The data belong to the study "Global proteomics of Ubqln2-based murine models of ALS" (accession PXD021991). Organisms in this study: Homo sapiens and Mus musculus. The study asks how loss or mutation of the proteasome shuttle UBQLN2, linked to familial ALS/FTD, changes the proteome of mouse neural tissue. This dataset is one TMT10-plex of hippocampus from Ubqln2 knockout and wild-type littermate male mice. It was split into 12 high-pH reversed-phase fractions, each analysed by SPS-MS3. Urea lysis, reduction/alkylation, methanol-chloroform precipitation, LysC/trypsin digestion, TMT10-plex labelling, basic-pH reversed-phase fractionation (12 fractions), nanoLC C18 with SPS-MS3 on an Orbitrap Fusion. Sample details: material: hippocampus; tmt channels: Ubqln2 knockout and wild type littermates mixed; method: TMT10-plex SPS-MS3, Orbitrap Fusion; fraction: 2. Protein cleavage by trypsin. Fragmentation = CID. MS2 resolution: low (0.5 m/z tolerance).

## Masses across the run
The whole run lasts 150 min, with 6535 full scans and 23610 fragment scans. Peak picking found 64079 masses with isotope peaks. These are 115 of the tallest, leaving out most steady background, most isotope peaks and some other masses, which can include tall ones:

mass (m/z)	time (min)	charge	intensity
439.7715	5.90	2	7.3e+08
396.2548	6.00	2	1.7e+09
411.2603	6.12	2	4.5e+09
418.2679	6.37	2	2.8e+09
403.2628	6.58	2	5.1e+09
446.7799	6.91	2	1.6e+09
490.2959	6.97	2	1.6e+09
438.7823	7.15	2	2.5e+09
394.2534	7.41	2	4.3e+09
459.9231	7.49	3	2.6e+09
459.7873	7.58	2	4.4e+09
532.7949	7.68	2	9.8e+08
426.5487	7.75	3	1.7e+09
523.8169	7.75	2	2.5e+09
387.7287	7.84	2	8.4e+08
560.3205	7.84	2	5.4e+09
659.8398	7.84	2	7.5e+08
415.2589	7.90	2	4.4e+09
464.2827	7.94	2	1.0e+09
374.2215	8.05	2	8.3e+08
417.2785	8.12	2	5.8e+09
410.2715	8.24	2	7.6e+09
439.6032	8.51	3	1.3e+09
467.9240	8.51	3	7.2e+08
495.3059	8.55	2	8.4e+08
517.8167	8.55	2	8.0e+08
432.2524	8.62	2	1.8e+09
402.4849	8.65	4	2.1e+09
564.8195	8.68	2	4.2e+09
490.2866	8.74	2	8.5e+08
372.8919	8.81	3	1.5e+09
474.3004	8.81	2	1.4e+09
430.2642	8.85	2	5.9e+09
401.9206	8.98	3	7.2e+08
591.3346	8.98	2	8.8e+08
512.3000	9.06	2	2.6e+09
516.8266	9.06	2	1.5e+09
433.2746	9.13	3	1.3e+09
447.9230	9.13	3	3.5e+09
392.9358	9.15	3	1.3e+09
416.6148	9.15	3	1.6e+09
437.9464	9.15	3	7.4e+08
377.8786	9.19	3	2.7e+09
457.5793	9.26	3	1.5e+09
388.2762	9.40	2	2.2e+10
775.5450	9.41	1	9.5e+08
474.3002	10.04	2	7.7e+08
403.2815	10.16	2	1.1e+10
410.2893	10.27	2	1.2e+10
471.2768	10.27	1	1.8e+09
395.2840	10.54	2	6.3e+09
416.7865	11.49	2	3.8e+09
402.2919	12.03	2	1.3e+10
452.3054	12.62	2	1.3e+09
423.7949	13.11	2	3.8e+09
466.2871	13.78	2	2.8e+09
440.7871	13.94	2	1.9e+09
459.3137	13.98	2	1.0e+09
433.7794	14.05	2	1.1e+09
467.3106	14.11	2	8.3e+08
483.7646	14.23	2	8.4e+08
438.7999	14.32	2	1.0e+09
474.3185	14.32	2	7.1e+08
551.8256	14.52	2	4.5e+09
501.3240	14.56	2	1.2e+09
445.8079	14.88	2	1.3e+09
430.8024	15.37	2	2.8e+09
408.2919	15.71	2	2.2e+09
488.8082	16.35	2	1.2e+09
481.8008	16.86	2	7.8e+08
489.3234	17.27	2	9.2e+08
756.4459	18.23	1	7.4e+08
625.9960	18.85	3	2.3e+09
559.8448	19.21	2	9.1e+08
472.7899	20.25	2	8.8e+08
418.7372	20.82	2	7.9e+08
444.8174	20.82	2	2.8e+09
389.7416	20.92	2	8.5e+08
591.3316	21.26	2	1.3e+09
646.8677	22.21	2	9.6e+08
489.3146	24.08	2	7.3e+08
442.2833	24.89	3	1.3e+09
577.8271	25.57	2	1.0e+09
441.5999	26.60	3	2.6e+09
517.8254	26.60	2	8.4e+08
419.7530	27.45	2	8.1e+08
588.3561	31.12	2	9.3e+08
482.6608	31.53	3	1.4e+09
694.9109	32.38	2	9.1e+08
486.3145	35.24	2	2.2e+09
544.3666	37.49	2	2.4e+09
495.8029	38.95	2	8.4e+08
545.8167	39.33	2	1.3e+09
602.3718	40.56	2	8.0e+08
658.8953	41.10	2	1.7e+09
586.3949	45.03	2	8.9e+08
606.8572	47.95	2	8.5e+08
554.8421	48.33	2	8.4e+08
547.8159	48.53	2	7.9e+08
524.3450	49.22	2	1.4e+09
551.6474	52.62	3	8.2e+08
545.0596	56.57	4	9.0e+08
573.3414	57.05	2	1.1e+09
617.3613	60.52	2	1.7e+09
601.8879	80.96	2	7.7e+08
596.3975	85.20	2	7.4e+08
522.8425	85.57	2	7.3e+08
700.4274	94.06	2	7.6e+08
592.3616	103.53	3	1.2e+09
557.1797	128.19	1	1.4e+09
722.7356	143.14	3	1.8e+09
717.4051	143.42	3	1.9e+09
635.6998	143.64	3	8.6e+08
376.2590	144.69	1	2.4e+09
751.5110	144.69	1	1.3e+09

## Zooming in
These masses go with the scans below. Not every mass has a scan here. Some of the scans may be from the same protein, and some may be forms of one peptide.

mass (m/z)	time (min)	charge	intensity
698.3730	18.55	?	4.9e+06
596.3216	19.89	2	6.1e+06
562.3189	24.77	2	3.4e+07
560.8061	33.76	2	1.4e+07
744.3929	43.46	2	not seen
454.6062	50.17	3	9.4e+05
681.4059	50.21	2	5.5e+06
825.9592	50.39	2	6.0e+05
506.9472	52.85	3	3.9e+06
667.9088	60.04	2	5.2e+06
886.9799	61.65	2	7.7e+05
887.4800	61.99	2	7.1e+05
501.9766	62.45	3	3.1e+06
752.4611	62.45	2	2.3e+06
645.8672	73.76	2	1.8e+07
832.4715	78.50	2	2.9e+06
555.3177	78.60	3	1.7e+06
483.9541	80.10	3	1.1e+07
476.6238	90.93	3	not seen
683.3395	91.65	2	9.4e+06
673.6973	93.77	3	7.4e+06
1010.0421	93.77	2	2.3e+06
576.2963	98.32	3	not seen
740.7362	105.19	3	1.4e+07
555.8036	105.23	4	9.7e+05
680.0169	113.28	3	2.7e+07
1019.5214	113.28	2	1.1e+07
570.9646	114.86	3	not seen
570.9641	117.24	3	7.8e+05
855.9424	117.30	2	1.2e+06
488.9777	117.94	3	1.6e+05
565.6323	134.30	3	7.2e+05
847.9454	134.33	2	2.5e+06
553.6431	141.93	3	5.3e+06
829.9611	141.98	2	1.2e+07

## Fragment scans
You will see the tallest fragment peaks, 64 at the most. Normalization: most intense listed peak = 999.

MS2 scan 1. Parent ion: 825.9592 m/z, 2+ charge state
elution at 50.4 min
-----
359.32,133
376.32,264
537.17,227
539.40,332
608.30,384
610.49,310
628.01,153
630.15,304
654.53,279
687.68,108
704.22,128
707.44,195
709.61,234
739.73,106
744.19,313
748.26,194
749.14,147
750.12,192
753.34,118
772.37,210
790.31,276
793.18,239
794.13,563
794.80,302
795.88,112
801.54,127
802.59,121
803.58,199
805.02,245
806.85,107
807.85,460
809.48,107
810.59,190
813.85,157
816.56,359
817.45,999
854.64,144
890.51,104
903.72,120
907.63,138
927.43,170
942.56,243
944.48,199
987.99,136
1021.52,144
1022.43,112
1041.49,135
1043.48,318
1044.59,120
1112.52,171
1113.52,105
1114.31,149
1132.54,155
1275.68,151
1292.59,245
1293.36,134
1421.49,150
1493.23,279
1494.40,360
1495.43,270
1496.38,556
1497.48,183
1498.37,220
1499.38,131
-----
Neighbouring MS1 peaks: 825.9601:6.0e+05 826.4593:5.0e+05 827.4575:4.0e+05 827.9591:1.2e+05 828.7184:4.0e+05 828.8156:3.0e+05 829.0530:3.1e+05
Proposed peptide: none found

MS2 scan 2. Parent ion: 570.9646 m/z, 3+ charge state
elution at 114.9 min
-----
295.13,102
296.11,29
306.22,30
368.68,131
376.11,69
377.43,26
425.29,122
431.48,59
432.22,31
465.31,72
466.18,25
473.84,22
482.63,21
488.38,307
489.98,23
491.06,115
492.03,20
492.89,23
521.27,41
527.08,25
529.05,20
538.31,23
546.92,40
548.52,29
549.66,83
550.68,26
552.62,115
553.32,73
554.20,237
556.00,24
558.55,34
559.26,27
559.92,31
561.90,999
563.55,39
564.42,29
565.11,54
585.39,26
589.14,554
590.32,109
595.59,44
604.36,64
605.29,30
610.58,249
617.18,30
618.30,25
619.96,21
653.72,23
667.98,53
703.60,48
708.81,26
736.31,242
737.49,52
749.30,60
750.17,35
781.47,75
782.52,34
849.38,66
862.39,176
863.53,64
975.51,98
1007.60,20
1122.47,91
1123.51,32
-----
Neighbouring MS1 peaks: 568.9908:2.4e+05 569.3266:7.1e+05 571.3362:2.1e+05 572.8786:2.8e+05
Proposed peptide: [TMT6plex]-LGFSDIIM[Oxidation]PGEMR
How sure: 0.99
Fragment assignments: 306.22 y2, 589.14 y5, 295.13 y5 2+, 736.31 y6, 368.68 y6 2+, 849.38 y7, 425.29 y7 2+, 749.30 b5, 862.39 b6, 975.51 b7, 488.38 b7 2+, 1122.47 b8, 561.90 b8 2+, 610.58 b9 2+, 552.62 b8-H2O 2+, 590.32 y5 iso1, 737.49 y6 iso1, 750.17 b5 iso1, 863.53 b6 iso1, 1123.51 b8 iso1

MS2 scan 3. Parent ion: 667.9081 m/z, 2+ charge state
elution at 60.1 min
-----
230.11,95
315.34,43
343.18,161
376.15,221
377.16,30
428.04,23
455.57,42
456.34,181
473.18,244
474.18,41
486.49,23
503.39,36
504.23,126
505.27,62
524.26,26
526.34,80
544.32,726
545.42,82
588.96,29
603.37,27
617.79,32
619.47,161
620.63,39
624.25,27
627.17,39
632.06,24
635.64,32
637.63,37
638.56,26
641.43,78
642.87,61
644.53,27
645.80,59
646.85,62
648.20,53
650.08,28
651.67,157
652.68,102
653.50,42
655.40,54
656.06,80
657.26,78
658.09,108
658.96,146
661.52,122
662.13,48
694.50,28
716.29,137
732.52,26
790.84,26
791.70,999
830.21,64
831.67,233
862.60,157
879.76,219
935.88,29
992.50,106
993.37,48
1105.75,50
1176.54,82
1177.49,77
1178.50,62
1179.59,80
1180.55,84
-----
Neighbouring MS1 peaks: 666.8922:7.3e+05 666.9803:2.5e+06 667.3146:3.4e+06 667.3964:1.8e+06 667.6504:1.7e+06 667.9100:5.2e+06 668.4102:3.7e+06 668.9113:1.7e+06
Proposed peptide: [TMT6plex]-LLYGDAPK[TMT6plex]
How sure: 0.99
Fragment assignments: 376.15 y1, 473.18 y2, 544.32 y3, 716.29 y5, 992.50 y7, 343.18 b1, 456.34 b2, 619.47 b3, 791.70 b5, 862.60 b6, 526.34 y3-H2O, 641.43 y4-H2O, 315.34 a1, 658.96 prec-H2O 2+, 377.16 y1 iso1, 474.18 y2 iso1, 545.42 y3 iso1, 620.63 b3 iso1, 993.37 y7 iso1

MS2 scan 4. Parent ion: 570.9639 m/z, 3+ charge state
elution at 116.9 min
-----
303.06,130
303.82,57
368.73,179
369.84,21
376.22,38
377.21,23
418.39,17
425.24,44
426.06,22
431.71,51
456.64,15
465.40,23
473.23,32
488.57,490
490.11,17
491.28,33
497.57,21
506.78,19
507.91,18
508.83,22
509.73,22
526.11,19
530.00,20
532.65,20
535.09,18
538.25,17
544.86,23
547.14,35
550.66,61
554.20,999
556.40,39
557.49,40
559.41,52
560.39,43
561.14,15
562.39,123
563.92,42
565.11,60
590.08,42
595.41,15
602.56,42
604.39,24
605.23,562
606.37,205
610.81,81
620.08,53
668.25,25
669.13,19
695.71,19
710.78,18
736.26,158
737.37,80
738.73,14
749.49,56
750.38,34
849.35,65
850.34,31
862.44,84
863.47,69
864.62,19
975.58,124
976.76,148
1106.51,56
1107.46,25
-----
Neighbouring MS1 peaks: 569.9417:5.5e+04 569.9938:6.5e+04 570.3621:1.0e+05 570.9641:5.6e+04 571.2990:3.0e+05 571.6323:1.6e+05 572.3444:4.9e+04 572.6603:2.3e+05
Same precursor as scan 2, but 2 min later. A modification may sit on another residue here, which would move the fragments between the two sites. The peaks in common include scan 2's b5, b6, b7, b7 2+, y6, y6 2+, y7 and y7 2+.
Proposed peptide: [TMT6plex]-LGFSDIIMPGEM[Oxidation]R
How sure: 0.99
Fragment assignments: 605.23 y5, 303.06 y5 2+, 736.26 y6, 368.73 y6 2+, 849.35 y7, 425.24 y7 2+, 749.49 b5, 862.44 b6, 431.71 b6 2+, 975.58 b7, 488.57 b7 2+, 1106.51 b8, 554.20 b8 2+, 737.37 y6 iso1, 750.38 b5 iso1, 850.34 y7 iso1, 1107.46 b8 iso1

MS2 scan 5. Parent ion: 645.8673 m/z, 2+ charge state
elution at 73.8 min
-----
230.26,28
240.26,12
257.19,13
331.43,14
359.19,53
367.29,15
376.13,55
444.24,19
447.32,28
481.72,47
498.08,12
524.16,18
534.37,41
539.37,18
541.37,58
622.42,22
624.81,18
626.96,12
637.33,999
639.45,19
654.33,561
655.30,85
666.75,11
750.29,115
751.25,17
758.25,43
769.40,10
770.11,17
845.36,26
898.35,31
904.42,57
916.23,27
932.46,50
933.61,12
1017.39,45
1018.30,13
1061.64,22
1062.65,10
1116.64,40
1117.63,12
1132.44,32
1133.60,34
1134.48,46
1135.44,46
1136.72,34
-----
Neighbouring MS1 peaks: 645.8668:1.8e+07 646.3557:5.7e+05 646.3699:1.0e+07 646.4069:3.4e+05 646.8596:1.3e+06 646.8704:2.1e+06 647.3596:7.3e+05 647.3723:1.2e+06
Proposed peptide: [TMT6plex]-EYDIPGLVR
How sure: 0.99
Fragment assignments: 541.37 y5, 654.33 y6, 932.46 y8, 359.19 b1, 750.29 b4, 904.42 b6, 1017.39 b7, 1116.64 b8, 655.30 y6 iso1, 751.25 b4 iso1, 933.61 y8 iso1, 1018.30 b7 iso1, 1117.63 b8 iso1

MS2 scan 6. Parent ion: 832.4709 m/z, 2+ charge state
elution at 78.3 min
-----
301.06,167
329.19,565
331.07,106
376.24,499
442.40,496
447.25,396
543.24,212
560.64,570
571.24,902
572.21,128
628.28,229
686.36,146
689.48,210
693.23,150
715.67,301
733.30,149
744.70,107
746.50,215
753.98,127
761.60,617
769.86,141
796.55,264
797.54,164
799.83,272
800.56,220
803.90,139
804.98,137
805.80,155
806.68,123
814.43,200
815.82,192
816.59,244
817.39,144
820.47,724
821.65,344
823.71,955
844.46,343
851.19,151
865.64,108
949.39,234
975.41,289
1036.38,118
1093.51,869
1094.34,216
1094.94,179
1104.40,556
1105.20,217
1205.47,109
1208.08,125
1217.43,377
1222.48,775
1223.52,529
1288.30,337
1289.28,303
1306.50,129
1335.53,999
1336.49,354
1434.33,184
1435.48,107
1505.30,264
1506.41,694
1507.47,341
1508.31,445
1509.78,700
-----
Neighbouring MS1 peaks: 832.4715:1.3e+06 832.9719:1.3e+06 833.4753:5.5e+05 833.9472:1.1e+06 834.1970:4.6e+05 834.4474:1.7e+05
Proposed peptide: [TMT6plex]-VIEGSEMELAK[TMT6plex]
How sure: 0.99
Fragment assignments: 376.24 y1, 447.25 y2, 560.64 y3, 689.48 y4, 820.47 y5, 949.39 y6, 1036.38 y7, 1093.51 y8, 1222.48 y9, 1335.53 y10, 329.19 b1, 442.40 b2, 571.24 b3, 628.28 b4, 844.46 b6, 975.41 b7, 1104.40 b8, 1217.43 b9, 1205.47 y9-NH3, 301.06 a1, 543.24 a3 or y3-NH3, 823.71 prec-H2O 2+, 572.21 b3 iso1, 821.65 y5 iso1, 1094.34 y8 iso1, 1223.52 y9 iso1, 1336.49 y10 iso1

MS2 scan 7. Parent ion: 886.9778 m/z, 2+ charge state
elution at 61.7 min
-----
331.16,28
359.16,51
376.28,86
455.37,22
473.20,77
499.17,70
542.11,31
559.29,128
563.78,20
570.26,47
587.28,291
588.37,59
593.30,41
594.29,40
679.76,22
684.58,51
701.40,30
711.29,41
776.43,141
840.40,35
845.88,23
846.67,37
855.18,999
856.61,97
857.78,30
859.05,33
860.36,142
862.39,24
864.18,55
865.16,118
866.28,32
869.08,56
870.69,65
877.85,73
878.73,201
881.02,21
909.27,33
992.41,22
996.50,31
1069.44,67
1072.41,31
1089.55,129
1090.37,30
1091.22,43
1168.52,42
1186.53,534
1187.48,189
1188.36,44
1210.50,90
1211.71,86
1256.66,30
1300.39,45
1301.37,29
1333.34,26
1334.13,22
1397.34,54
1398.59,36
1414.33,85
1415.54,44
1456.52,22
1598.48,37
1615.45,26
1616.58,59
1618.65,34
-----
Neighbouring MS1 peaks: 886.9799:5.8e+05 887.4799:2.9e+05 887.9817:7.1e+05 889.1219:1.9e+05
Proposed peptide: [TMT6plex]-ENNPPGAYLATVAAR
How sure: 0.99
Fragment assignments: 701.40 y7, 992.41 y10, 1089.55 y11, 1186.53 y12, 359.16 b1, 473.20 b2, 587.28 b3, 909.27 b7, 1072.41 b8, 1256.66 b10, 1456.52 b12, 499.17 y5-H2O, 331.16 a1, 559.29 a3, 878.73 prec-NH3 2+, 1090.37 y11 iso1, 1187.48 y12 iso1

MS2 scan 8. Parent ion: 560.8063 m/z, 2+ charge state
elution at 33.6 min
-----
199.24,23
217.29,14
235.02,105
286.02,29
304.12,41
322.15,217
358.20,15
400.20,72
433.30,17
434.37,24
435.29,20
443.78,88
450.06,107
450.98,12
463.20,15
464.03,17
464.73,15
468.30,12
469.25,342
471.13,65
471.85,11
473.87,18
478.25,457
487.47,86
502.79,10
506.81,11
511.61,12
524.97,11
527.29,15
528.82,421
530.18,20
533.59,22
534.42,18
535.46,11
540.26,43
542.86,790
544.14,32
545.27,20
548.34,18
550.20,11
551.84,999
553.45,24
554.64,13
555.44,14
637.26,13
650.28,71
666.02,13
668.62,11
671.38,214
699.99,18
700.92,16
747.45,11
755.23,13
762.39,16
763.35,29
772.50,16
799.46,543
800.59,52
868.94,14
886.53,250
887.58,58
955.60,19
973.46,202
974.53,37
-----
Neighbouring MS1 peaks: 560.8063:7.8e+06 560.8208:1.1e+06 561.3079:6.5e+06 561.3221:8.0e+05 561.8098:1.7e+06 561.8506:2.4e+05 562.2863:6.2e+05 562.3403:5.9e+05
Proposed peptide: [TMT6plex]-QLSLQSSE
How sure: 0.99
Fragment assignments: 235.02 y2, 322.15 y3, 450.06 y4, 650.28 y6, 763.35 y7, 671.38 b4, 799.46 b5, 886.53 b6, 973.46 b7, 304.12 y3-H2O, 540.26 b3-H2O, 530.18 a3, 551.84 prec-H2O 2+, 450.98 y4 iso1, 800.59 b5 iso1, 887.58 b6 iso1, 974.53 b7 iso1

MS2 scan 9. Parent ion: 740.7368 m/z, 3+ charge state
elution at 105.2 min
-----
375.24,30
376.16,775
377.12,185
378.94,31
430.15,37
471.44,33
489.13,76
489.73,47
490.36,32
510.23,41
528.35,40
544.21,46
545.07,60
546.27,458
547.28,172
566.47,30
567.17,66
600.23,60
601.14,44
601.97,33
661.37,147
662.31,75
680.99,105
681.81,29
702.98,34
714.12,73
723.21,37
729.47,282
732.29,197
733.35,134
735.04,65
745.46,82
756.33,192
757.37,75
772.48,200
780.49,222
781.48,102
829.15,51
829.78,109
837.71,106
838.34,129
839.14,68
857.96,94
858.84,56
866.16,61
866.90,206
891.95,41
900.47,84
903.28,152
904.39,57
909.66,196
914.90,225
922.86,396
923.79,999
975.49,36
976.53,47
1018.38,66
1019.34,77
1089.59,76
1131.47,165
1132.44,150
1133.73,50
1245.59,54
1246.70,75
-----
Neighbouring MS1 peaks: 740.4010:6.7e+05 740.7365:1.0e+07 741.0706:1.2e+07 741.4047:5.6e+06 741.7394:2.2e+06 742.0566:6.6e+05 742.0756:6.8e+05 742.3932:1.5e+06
Proposed peptide: [TMT6plex]-IQEGVFDINNEAN[Deamidated]GIK[TMT6plex]
How sure: 0.99
Fragment assignments: 376.16 y1, 546.27 y3, 661.37 y4, 732.29 y5, 975.49 y7, 1089.59 y8, 600.23 b3, 756.33 b5, 903.28 b6, 1018.38 b7, 1131.47 b8, 1245.59 b9, 780.49 b12 2+, 838.34 b13 2+, 922.86 b15 2+, 528.35 y3-H2O, 377.12 y1 iso1, 547.28 y3 iso1, 662.31 y4 iso1, 757.37 b5 iso1, 904.39 b6 iso1

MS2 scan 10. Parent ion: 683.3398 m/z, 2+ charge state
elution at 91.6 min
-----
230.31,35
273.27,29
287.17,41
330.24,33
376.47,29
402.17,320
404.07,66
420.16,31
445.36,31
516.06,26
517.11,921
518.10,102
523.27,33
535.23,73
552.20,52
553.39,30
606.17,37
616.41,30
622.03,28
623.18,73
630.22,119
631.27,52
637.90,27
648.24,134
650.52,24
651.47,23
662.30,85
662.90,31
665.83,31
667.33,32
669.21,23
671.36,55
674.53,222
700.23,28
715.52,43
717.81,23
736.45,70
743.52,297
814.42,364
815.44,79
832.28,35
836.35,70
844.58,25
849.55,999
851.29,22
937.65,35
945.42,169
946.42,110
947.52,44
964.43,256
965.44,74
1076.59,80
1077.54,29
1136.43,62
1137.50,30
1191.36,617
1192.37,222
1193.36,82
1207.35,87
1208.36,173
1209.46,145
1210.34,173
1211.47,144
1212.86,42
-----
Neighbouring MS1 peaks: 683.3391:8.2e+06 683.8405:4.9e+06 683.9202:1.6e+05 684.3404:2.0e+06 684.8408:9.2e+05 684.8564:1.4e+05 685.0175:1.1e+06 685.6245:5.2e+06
Proposed peptide: [TMT6plex]-GDDLLAMMDR
How sure: 0.99
Fragment assignments: 552.20 y4, 623.18 y5, 736.45 y6, 849.55 y7, 964.43 y8, 287.17 b1, 402.17 b2, 517.11 b3, 630.22 b4, 743.52 b5, 814.42 b6, 945.42 b7, 1076.59 b8, 1191.36 b9, 404.07 y3-NH3, 535.23 y4-NH3, 606.17 y5-NH3, 832.28 y7-NH3, 674.53 prec-H2O 2+, 518.10 b3 iso1, 631.27 b4 iso1, 815.44 b6 iso1, 946.42 b7 iso1, 965.44 y8 iso1, 1077.54 b8 iso1, 1192.37 b9 iso1

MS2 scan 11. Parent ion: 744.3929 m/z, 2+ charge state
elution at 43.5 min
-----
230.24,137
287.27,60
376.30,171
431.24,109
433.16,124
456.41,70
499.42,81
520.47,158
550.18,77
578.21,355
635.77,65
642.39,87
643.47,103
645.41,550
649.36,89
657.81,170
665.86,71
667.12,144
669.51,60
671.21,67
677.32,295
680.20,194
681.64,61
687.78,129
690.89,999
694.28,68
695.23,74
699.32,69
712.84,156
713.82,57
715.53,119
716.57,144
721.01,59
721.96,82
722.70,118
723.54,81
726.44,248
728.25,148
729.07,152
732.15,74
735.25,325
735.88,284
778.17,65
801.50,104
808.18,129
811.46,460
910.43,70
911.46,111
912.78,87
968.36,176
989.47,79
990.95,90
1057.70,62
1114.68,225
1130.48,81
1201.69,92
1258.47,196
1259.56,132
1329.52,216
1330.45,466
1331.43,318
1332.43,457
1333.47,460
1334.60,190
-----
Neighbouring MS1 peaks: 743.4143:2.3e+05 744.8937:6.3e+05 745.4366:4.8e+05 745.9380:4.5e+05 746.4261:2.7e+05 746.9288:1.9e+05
Proposed peptide: [TMT6plex]-GSGFVMC[Carbamidomethyl]SGK[TMT6plex]
How sure: 0.99
Fragment assignments: 376.30 y1, 433.16 y2, 680.20 y4, 811.46 y5, 910.43 y6, 1057.70 y7, 1114.68 y8, 1201.69 y9, 287.27 b1, 431.24 b3, 578.21 b4, 677.32 b5, 968.36 b7, 550.18 a4, 649.36 a5, 520.47 y3 or y7-H2O 2+, 735.25 prec-H2O 2+

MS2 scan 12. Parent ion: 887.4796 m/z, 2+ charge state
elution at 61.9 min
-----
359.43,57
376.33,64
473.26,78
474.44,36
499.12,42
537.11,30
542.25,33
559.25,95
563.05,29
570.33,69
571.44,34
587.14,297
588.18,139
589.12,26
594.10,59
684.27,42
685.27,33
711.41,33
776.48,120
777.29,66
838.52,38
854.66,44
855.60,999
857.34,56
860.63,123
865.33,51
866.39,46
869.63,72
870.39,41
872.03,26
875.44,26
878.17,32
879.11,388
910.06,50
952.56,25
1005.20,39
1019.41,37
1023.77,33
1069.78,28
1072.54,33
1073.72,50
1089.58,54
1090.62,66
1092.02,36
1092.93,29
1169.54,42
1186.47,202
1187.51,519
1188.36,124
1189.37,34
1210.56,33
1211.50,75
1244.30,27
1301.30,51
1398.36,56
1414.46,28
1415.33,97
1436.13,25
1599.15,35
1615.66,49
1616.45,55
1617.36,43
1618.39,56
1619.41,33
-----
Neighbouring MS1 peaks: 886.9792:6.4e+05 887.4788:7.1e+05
Proposed peptide: [TMT6plex]-ENNPPGAYLATVAAR with an M+1 precursor
How sure: 0.99
Fragment assignments: 1089.58 y11, 1186.47 y12, 473.26 b2, 587.14 b3, 838.52 b6, 499.12 y5-H2O, 1169.54 y12-NH3, 559.25 a3

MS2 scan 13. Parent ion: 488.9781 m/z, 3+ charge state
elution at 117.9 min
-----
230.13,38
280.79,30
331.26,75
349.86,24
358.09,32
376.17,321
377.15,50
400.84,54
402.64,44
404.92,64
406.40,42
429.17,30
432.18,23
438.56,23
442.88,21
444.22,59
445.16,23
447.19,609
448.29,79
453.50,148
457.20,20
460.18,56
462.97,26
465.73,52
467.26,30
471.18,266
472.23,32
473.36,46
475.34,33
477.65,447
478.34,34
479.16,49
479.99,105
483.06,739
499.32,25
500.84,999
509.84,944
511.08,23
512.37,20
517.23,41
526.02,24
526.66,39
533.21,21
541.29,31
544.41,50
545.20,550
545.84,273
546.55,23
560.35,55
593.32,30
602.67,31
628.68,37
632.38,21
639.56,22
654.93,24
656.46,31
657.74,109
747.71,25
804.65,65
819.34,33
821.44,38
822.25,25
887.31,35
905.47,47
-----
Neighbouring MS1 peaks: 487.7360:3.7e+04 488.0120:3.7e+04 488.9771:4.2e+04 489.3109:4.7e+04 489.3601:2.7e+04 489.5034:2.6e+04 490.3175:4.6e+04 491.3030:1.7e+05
Proposed peptide: [TMT6plex]-VNTLFTLAK[TMT6plex]
How sure: 0.99
Fragment assignments: 376.17 y1, 447.19 y2, 560.35 y3, 544.41 b3, 905.47 b6, 453.50 b6 2+, 509.84 b7 2+, 545.20 b8 2+, 500.84 b7-H2O 2+, 483.06 prec-H2O 3+, 377.15 y1 iso1, 448.29 y2 iso1

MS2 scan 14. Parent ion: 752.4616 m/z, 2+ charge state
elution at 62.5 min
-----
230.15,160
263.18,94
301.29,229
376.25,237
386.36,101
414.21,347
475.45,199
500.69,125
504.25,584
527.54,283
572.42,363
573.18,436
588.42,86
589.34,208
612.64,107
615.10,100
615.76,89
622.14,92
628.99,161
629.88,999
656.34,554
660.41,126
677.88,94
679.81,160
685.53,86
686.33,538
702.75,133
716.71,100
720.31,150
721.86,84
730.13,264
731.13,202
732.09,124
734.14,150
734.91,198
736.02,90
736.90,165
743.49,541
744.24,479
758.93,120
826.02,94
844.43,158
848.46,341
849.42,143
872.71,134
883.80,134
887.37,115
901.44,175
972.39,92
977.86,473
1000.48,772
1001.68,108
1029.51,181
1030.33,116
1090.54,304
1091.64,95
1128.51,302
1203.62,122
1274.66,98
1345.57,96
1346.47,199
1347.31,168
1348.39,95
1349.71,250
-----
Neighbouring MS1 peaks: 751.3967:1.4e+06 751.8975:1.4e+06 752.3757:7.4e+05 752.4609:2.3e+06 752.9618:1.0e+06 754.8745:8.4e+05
Proposed peptide: [TMT6plex]-ALLESTANVK[TMT6plex]
How sure: 0.99
Fragment assignments: 376.25 y1, 589.34 y3, 660.41 y4, 848.46 y6, 1090.54 y8, 1203.62 y9, 301.29 b1, 414.21 b2, 656.34 b4, 844.43 b6, 1029.51 b8, 1128.51 b9, 386.36 a2, 744.24 prec-NH3 2+, 849.42 y6 iso1, 1030.33 b8 iso1, 1091.64 y8 iso1

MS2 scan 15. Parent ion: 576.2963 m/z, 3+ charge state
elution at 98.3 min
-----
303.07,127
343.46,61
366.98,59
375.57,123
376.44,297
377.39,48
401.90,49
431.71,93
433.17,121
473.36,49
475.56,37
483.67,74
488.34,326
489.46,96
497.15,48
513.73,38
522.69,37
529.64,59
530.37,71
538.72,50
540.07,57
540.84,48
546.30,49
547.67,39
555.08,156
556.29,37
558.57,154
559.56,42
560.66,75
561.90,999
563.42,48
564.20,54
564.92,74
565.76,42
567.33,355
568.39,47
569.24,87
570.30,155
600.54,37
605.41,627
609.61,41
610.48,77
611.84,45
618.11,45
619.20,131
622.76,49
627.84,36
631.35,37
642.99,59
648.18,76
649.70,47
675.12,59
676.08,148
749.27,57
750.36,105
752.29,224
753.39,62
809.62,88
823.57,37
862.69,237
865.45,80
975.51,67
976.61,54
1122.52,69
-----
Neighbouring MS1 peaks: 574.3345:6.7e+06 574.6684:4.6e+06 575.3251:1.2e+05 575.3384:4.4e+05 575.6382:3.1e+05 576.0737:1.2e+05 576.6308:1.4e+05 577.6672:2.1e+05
Compared with scan 2, the neutral mass is about 16.00 Da heavier. Recurring here: scan 2's b6, b7, b7 2+, b8 2+ and b9 2+. Shifted by that mass: that scan's y5 to 605.41, y6 to 752.29, y7 to 865.45.
Proposed peptide: [TMT6plex]-LGFSDIIM[Oxidation]PGEM[Oxidation]R
How sure: 0.98
Fragment assignments: 605.41 y5, 752.29 y6, 865.45 y7, 343.46 b1, 375.57 b5 2+, 862.69 b6, 431.71 b6 2+, 975.51 b7, 488.34 b7 2+, 561.90 b8 2+, 610.48 b9 2+, 433.17 y7 2+ or y3-H2O, 753.39 y6 iso1

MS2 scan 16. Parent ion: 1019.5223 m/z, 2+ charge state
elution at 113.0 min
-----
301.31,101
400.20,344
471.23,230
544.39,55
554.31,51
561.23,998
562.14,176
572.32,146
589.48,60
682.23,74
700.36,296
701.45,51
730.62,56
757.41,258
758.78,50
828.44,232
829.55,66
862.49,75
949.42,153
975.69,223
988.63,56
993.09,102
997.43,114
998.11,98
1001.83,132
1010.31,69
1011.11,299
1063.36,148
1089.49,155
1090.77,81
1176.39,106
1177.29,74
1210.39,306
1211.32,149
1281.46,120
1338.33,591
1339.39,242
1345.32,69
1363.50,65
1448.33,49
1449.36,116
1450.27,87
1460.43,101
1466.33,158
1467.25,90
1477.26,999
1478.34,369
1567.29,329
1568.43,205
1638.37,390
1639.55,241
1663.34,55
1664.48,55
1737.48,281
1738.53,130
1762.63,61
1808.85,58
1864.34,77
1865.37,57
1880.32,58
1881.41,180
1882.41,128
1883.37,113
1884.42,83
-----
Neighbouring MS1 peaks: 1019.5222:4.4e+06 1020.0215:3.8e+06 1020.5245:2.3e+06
Proposed peptide: [TMT6plex]-AVATQGAFNSWDWVTR
How sure: 0.99
Fragment assignments: 561.23 y4, 862.49 y6, 949.42 y7, 1063.36 y8, 1210.39 y9, 1281.46 y10, 1338.33 y11, 1466.33 y12, 1567.29 y13, 1638.37 y14, 1737.48 y15, 301.31 b1, 400.20 b2, 471.23 b3, 572.32 b4, 700.36 b5, 757.41 b6, 828.44 b7, 975.69 b8, 1089.49 b9, 1176.39 b10, 1762.63 b14, 554.31 b4-H2O, 682.23 b5-H2O, 544.39 a4, 1010.31 prec-H2O 2+, 562.14 y4 iso1, 701.45 b5 iso1, 829.55 b7 iso1, 1177.29 b10 iso1, 1211.32 y9 iso1, 1339.39 y11 iso1, 1467.25 y12 iso1, 1568.43 y13 iso1, 1639.55 y14 iso1, 1738.53 y15 iso1

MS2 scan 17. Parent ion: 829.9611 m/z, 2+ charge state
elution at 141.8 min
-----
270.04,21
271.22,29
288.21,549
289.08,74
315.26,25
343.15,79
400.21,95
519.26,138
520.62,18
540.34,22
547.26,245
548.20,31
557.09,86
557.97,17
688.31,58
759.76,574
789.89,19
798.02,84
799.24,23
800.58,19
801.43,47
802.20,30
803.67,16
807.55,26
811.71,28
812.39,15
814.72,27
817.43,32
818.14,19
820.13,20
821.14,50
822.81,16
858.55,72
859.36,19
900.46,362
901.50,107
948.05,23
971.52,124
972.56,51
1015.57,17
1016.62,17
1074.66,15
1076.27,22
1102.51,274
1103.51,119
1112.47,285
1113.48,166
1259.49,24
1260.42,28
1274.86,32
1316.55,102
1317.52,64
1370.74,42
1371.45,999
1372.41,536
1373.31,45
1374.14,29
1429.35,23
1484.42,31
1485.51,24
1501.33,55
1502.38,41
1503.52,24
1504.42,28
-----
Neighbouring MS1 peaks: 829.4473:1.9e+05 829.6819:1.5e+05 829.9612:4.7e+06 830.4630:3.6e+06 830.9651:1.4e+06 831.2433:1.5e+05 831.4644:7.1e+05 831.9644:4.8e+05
Proposed peptide: [TMT6plex]-LGFPDVIMPGDIR
How sure: 0.99
Fragment assignments: 288.21 y2, 557.09 y5, 688.31 y6, 801.43 y7, 900.46 y8, 1112.47 y10, 1259.49 y11, 1316.55 y12, 343.15 b1, 400.21 b2, 547.26 b3, 858.55 b6, 971.52 b7, 1102.51 b8, 1371.45 b11, 270.04 y2-H2O, 540.34 y5-NH3, 315.26 a1, 519.26 a3, 548.20 b3 iso1, 557.97 y5 iso1, 859.36 b6 iso1, 901.50 y8 iso1, 972.56 b7 iso1, 1103.51 b8 iso1, 1113.48 y10 iso1, 1317.52 y12 iso1, 1372.41 b11 iso1

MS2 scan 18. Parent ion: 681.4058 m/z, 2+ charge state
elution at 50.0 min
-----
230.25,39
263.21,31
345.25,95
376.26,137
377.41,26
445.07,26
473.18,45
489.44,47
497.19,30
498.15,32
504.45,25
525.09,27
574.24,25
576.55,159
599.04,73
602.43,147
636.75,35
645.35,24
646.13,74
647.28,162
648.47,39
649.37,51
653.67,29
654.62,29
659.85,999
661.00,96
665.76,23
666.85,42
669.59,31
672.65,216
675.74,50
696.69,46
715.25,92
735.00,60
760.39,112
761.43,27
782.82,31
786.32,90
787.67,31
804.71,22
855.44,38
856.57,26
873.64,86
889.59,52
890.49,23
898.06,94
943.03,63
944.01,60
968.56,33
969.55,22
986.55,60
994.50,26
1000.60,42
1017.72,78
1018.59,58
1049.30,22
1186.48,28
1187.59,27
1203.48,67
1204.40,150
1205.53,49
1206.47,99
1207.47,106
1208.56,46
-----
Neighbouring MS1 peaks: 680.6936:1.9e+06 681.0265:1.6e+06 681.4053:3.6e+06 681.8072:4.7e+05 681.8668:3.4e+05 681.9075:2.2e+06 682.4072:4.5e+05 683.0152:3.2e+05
Proposed peptide: [TMT6plex]-DQELASLK[TMT6plex]
How sure: 0.99
Fragment assignments: 376.26 y1, 489.44 y2, 576.55 y3, 647.28 y4, 760.39 y5, 889.59 y6, 1017.72 y7, 345.25 b1, 473.18 b2, 602.43 b3, 715.25 b4, 786.32 b5, 873.64 b6, 986.55 b7, 1000.60 y7-NH3, 855.44 b6-H2O, 968.56 b7-H2O, 574.24 a3, 672.65 prec-H2O 2+, 377.41 y1 iso1, 648.47 y4 iso1, 761.43 y5 iso1, 890.49 y6 iso1, 1018.59 y7 iso1

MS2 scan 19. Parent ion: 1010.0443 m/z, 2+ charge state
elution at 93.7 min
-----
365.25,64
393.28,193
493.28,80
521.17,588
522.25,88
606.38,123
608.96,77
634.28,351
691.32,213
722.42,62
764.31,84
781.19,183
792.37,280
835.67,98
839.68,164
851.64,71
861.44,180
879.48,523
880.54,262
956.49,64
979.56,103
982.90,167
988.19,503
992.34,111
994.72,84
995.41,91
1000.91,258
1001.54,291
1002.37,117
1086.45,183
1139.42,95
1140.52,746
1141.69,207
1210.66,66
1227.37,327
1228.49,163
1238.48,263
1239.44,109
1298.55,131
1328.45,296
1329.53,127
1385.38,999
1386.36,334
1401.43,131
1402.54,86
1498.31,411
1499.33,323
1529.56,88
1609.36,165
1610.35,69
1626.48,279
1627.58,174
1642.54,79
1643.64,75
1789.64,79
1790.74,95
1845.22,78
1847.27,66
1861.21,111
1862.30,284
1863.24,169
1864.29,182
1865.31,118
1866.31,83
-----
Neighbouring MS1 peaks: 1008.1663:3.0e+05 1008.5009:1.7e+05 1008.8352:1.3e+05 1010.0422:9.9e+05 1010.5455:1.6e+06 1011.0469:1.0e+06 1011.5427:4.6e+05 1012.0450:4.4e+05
Proposed peptide: [TMT6plex]-YQLGTSPYVYQLTTR
How sure: 0.99
Fragment assignments: 781.19 y6, 1140.52 y9, 1227.37 y10, 1328.45 y11, 1385.38 y12, 1498.31 y13, 393.28 b1, 521.17 b2, 634.28 b3, 691.32 b4, 792.37 b5, 879.48 b6, 1139.42 b8, 1238.48 b9, 1401.43 b10, 1529.56 b11, 1642.54 b12, 861.44 b6-H2O, 365.25 a1, 493.28 a2, 606.38 a3, 764.31 a5 or y6-NH3, 1000.91 prec-H2O 2+, 522.25 b2 iso1, 1141.69 y9 iso1, 1228.49 y10 iso1, 1239.44 b9 iso1, 1329.53 y11 iso1, 1386.36 y12 iso1, 1402.54 b10 iso1, 1499.33 y13 iso1, 1643.64 b12 iso1

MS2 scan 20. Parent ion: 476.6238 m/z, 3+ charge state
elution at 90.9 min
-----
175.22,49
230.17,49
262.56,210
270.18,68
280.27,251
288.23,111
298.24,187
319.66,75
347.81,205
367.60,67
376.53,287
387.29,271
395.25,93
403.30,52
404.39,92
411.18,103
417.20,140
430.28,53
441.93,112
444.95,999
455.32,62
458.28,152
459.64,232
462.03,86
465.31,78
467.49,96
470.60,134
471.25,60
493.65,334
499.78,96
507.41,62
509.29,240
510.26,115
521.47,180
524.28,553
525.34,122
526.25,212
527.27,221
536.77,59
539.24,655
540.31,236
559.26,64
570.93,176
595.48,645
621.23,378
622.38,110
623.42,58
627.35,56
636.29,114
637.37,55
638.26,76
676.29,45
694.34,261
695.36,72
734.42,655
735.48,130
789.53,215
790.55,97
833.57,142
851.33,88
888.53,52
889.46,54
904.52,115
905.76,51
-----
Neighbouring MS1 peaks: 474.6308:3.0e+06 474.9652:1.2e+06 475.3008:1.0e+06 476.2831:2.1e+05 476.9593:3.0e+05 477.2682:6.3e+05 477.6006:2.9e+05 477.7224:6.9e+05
Proposed peptide: [TMT6plex]-DLYIVAHVIR
How sure: 0.99
Fragment assignments: 175.22 y1, 288.23 y2, 387.29 y3, 524.28 y4, 595.48 y5, 298.24 y5 2+, 694.34 y6, 347.81 y6 2+, 404.39 y7 2+, 458.28 b2, 621.23 b3, 734.42 b4, 833.57 b5, 417.20 b5 2+, 904.52 b6, 521.47 b7 2+, 570.93 b8 2+, 627.35 b9 2+, 430.28 a2, 525.34 y4 iso1, 622.38 b3 iso1, 695.36 y6 iso1, 735.48 b4 iso1

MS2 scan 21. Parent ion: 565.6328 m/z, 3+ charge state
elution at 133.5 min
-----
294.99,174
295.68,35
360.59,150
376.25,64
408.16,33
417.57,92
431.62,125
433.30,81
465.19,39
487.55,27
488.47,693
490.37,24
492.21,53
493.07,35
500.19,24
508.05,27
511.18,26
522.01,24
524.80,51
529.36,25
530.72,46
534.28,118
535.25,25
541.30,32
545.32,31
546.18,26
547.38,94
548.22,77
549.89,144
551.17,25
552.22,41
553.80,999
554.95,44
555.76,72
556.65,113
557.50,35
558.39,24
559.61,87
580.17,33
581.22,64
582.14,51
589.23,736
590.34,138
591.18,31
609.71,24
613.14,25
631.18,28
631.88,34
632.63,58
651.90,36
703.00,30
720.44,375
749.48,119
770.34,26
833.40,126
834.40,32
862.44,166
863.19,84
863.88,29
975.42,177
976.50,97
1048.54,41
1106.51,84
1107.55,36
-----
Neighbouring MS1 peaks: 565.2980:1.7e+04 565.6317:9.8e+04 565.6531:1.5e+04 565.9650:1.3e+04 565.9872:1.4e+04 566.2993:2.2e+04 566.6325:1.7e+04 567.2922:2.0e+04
Against scan 4, this peptide measures about 15.99 Da lighter. Recurring here: that scan's b5, b6, b6 2+, b7, b7 2+, b8 and b8 2+. Shifted by that mass, divided by the ion's charge: scan 4's y5 to 589.23, y5 2+ to 294.99, y6 to 720.44, y6 2+ to 360.59, y7 to 833.40.
Proposed peptide: [TMT6plex]-LGFSDIIMPGEMR
How sure: 0.99
Fragment assignments: 492.21 y4, 589.23 y5, 294.99 y5 2+, 720.44 y6, 360.59 y6 2+, 833.40 y7, 417.57 y7 2+, 547.38 b3, 749.48 b5, 862.44 b6, 431.62 b6 2+, 975.42 b7, 488.47 b7 2+, 1106.51 b8, 553.80 b8 2+, 529.36 b3-H2O, 559.61 prec-H2O 3+, 590.34 y5 iso1, 834.40 y7 iso1, 976.50 b7 iso1, 1107.55 b8 iso1

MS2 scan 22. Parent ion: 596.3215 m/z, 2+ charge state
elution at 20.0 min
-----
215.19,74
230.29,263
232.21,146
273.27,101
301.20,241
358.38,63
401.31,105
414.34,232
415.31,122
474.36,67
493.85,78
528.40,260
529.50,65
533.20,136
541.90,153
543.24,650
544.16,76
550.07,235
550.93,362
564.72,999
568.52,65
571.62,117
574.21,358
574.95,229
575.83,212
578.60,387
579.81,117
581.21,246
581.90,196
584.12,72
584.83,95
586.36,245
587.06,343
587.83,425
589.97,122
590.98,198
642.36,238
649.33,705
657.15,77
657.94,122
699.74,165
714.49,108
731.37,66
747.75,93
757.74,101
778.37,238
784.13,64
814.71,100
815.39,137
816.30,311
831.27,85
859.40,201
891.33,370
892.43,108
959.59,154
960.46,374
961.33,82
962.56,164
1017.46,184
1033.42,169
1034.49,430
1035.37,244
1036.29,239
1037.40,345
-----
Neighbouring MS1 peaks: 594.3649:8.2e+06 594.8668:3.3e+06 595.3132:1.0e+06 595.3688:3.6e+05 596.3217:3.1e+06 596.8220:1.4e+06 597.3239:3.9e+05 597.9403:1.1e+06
Proposed peptide: [TMT6plex]-ALEVGC[Carbamidomethyl]TGR
How sure: 0.99
Fragment assignments: 232.21 y2, 550.07 y5, 649.33 y6, 778.37 y7, 891.33 y8, 301.20 b1, 414.34 b2, 543.24 b3, 642.36 b4, 859.40 b6, 960.46 b7, 1017.46 b8, 215.19 y2-NH3, 533.20 y5-NH3, 273.27 a1, 587.06 prec-H2O 2+, 544.16 b3 iso1, 892.43 y8 iso1, 961.33 b7 iso1

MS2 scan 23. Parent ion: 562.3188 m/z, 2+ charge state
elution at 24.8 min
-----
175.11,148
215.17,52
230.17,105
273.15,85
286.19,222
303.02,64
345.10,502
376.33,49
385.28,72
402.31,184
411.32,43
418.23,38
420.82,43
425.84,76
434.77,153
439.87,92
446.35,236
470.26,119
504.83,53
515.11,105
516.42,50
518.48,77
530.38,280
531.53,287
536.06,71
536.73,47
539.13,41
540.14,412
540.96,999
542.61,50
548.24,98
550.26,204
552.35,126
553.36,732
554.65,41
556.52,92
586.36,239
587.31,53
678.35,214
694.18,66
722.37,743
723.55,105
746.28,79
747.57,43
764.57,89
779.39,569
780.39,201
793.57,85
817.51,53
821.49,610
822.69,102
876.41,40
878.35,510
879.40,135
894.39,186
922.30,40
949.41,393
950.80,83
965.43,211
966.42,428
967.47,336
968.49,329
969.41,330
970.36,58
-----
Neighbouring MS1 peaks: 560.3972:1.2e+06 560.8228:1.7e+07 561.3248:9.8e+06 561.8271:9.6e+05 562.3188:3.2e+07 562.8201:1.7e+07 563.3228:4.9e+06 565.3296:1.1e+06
Proposed peptide: [TMT6plex]-DTLYVGAR
How sure: 0.98
Fragment assignments: 175.11 y1, 303.02 y3, 402.31 y4, 678.35 y6, 779.39 y7, 345.10 b1, 446.35 b2, 722.37 b4, 821.49 b5, 878.35 b6, 949.41 b7, 286.19 y3-NH3, 385.28 y4-NH3, 548.24 y5-NH3, 418.23 a2, 553.36 prec-H2O 2+, 723.55 b4 iso1, 780.39 y7 iso1, 879.40 b6 iso1

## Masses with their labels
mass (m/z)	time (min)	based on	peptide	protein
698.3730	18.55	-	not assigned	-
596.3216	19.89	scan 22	[TMT6plex]-ALEVGC[Carbamidomethyl]TGR	Skic2
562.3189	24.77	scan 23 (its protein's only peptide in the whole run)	[TMT6plex]-DTLYVGAR	Sema4d (rests on one peptide)
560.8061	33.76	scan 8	[TMT6plex]-QLSLQSSE	Ptpn5
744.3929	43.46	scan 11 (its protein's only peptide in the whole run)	[TMT6plex]-GSGFVMC[Carbamidomethyl]SGK[TMT6plex]	Rnf220 (rests on one peptide)
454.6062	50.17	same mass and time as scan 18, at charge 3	[TMT6plex]-DQELASLK[TMT6plex]	Numa1
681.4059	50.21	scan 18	[TMT6plex]-DQELASLK[TMT6plex]	Numa1
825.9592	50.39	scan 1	not assigned	-
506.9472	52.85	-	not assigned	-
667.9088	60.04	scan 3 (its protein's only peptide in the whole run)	[TMT6plex]-LLYGDAPK[TMT6plex]	Rasgrf1 (rests on one peptide)
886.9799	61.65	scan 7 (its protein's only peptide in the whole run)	[TMT6plex]-ENNPPGAYLATVAAR	Pcdh8 (rests on one peptide)
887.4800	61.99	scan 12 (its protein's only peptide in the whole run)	[TMT6plex]-ENNPPGAYLATVAAR with an M+1 precursor	Pcdh8 (rests on one peptide)
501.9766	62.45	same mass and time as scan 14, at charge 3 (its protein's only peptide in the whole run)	[TMT6plex]-ALLESTANVK[TMT6plex]	Homer1 (rests on one peptide)
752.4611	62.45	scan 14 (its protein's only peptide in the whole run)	[TMT6plex]-ALLESTANVK[TMT6plex]	Homer1 (rests on one peptide)
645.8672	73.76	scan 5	[TMT6plex]-EYDIPGLVR	Ptpn5
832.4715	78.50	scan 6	[TMT6plex]-VIEGSEMELAK[TMT6plex]	Numa1
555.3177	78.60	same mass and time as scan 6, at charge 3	[TMT6plex]-VIEGSEMELAK[TMT6plex]	Numa1
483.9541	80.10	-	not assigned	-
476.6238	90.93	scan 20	[TMT6plex]-DLYIVAHVIR	Dock3
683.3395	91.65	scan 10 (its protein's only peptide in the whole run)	[TMT6plex]-GDDLLAMMDR	Oscp1 (rests on one peptide)
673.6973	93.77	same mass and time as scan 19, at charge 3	[TMT6plex]-YQLGTSPYVYQLTTR	Cntnap1
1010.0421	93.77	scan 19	[TMT6plex]-YQLGTSPYVYQLTTR	Cntnap1
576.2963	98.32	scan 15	[TMT6plex]-LGFSDIIM[Oxidation]PGEM[Oxidation]R	Dock4
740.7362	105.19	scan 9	[TMT6plex]-IQEGVFDINNEAN[Deamidated]GIK[TMT6plex]	Rab2a
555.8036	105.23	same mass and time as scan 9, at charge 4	[TMT6plex]-IQEGVFDINNEAN[Deamidated]GIK[TMT6plex]	Rab2a
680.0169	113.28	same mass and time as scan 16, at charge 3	[TMT6plex]-AVATQGAFNSWDWVTR	Cntnap1
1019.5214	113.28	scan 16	[TMT6plex]-AVATQGAFNSWDWVTR	Cntnap1
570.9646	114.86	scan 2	[TMT6plex]-LGFSDIIM[Oxidation]PGEMR	Dock4
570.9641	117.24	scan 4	[TMT6plex]-LGFSDIIMPGEM[Oxidation]R	Dock4
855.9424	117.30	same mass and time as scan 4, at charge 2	[TMT6plex]-LGFSDIIMPGEM[Oxidation]R	Dock4
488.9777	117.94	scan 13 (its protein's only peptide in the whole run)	[TMT6plex]-VNTLFTLAK[TMT6plex]	Ift122 (rests on one peptide)
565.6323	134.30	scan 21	[TMT6plex]-LGFSDIIMPGEMR	Dock4
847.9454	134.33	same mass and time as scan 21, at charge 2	[TMT6plex]-LGFSDIIMPGEMR	Dock4
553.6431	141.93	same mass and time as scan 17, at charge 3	[TMT6plex]-LGFPDVIMPGDIR	Dock3
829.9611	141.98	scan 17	[TMT6plex]-LGFPDVIMPGDIR	Dock3

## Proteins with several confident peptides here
- Scans 5 and 8: 2 peptides of Tyrosine-protein phosphatase non-receptor type 5 (Ptpn5, P54830). These scans cover residues 292-300 and 534-541 of its 541 residues.
- Scans 6 and 18: 2 peptides of Nuclear mitotic apparatus protein 1 (Numa1, E9Q7G0). These scans cover residues 87-97 and 512-519 of its 2094 residues.
- Scans 16 and 19: 2 peptides of Contactin-associated protein 1 (Cntnap1, O54991). These scans cover residues 85-100 and 1123-1137 of its 1385 residues.
- Scans 17 and 20: 2 peptides of Dedicator of cytokinesis protein 3 (Dock3, Q8CIQ7). These scans cover residues 286-295 and 409-421 of its 2027 residues.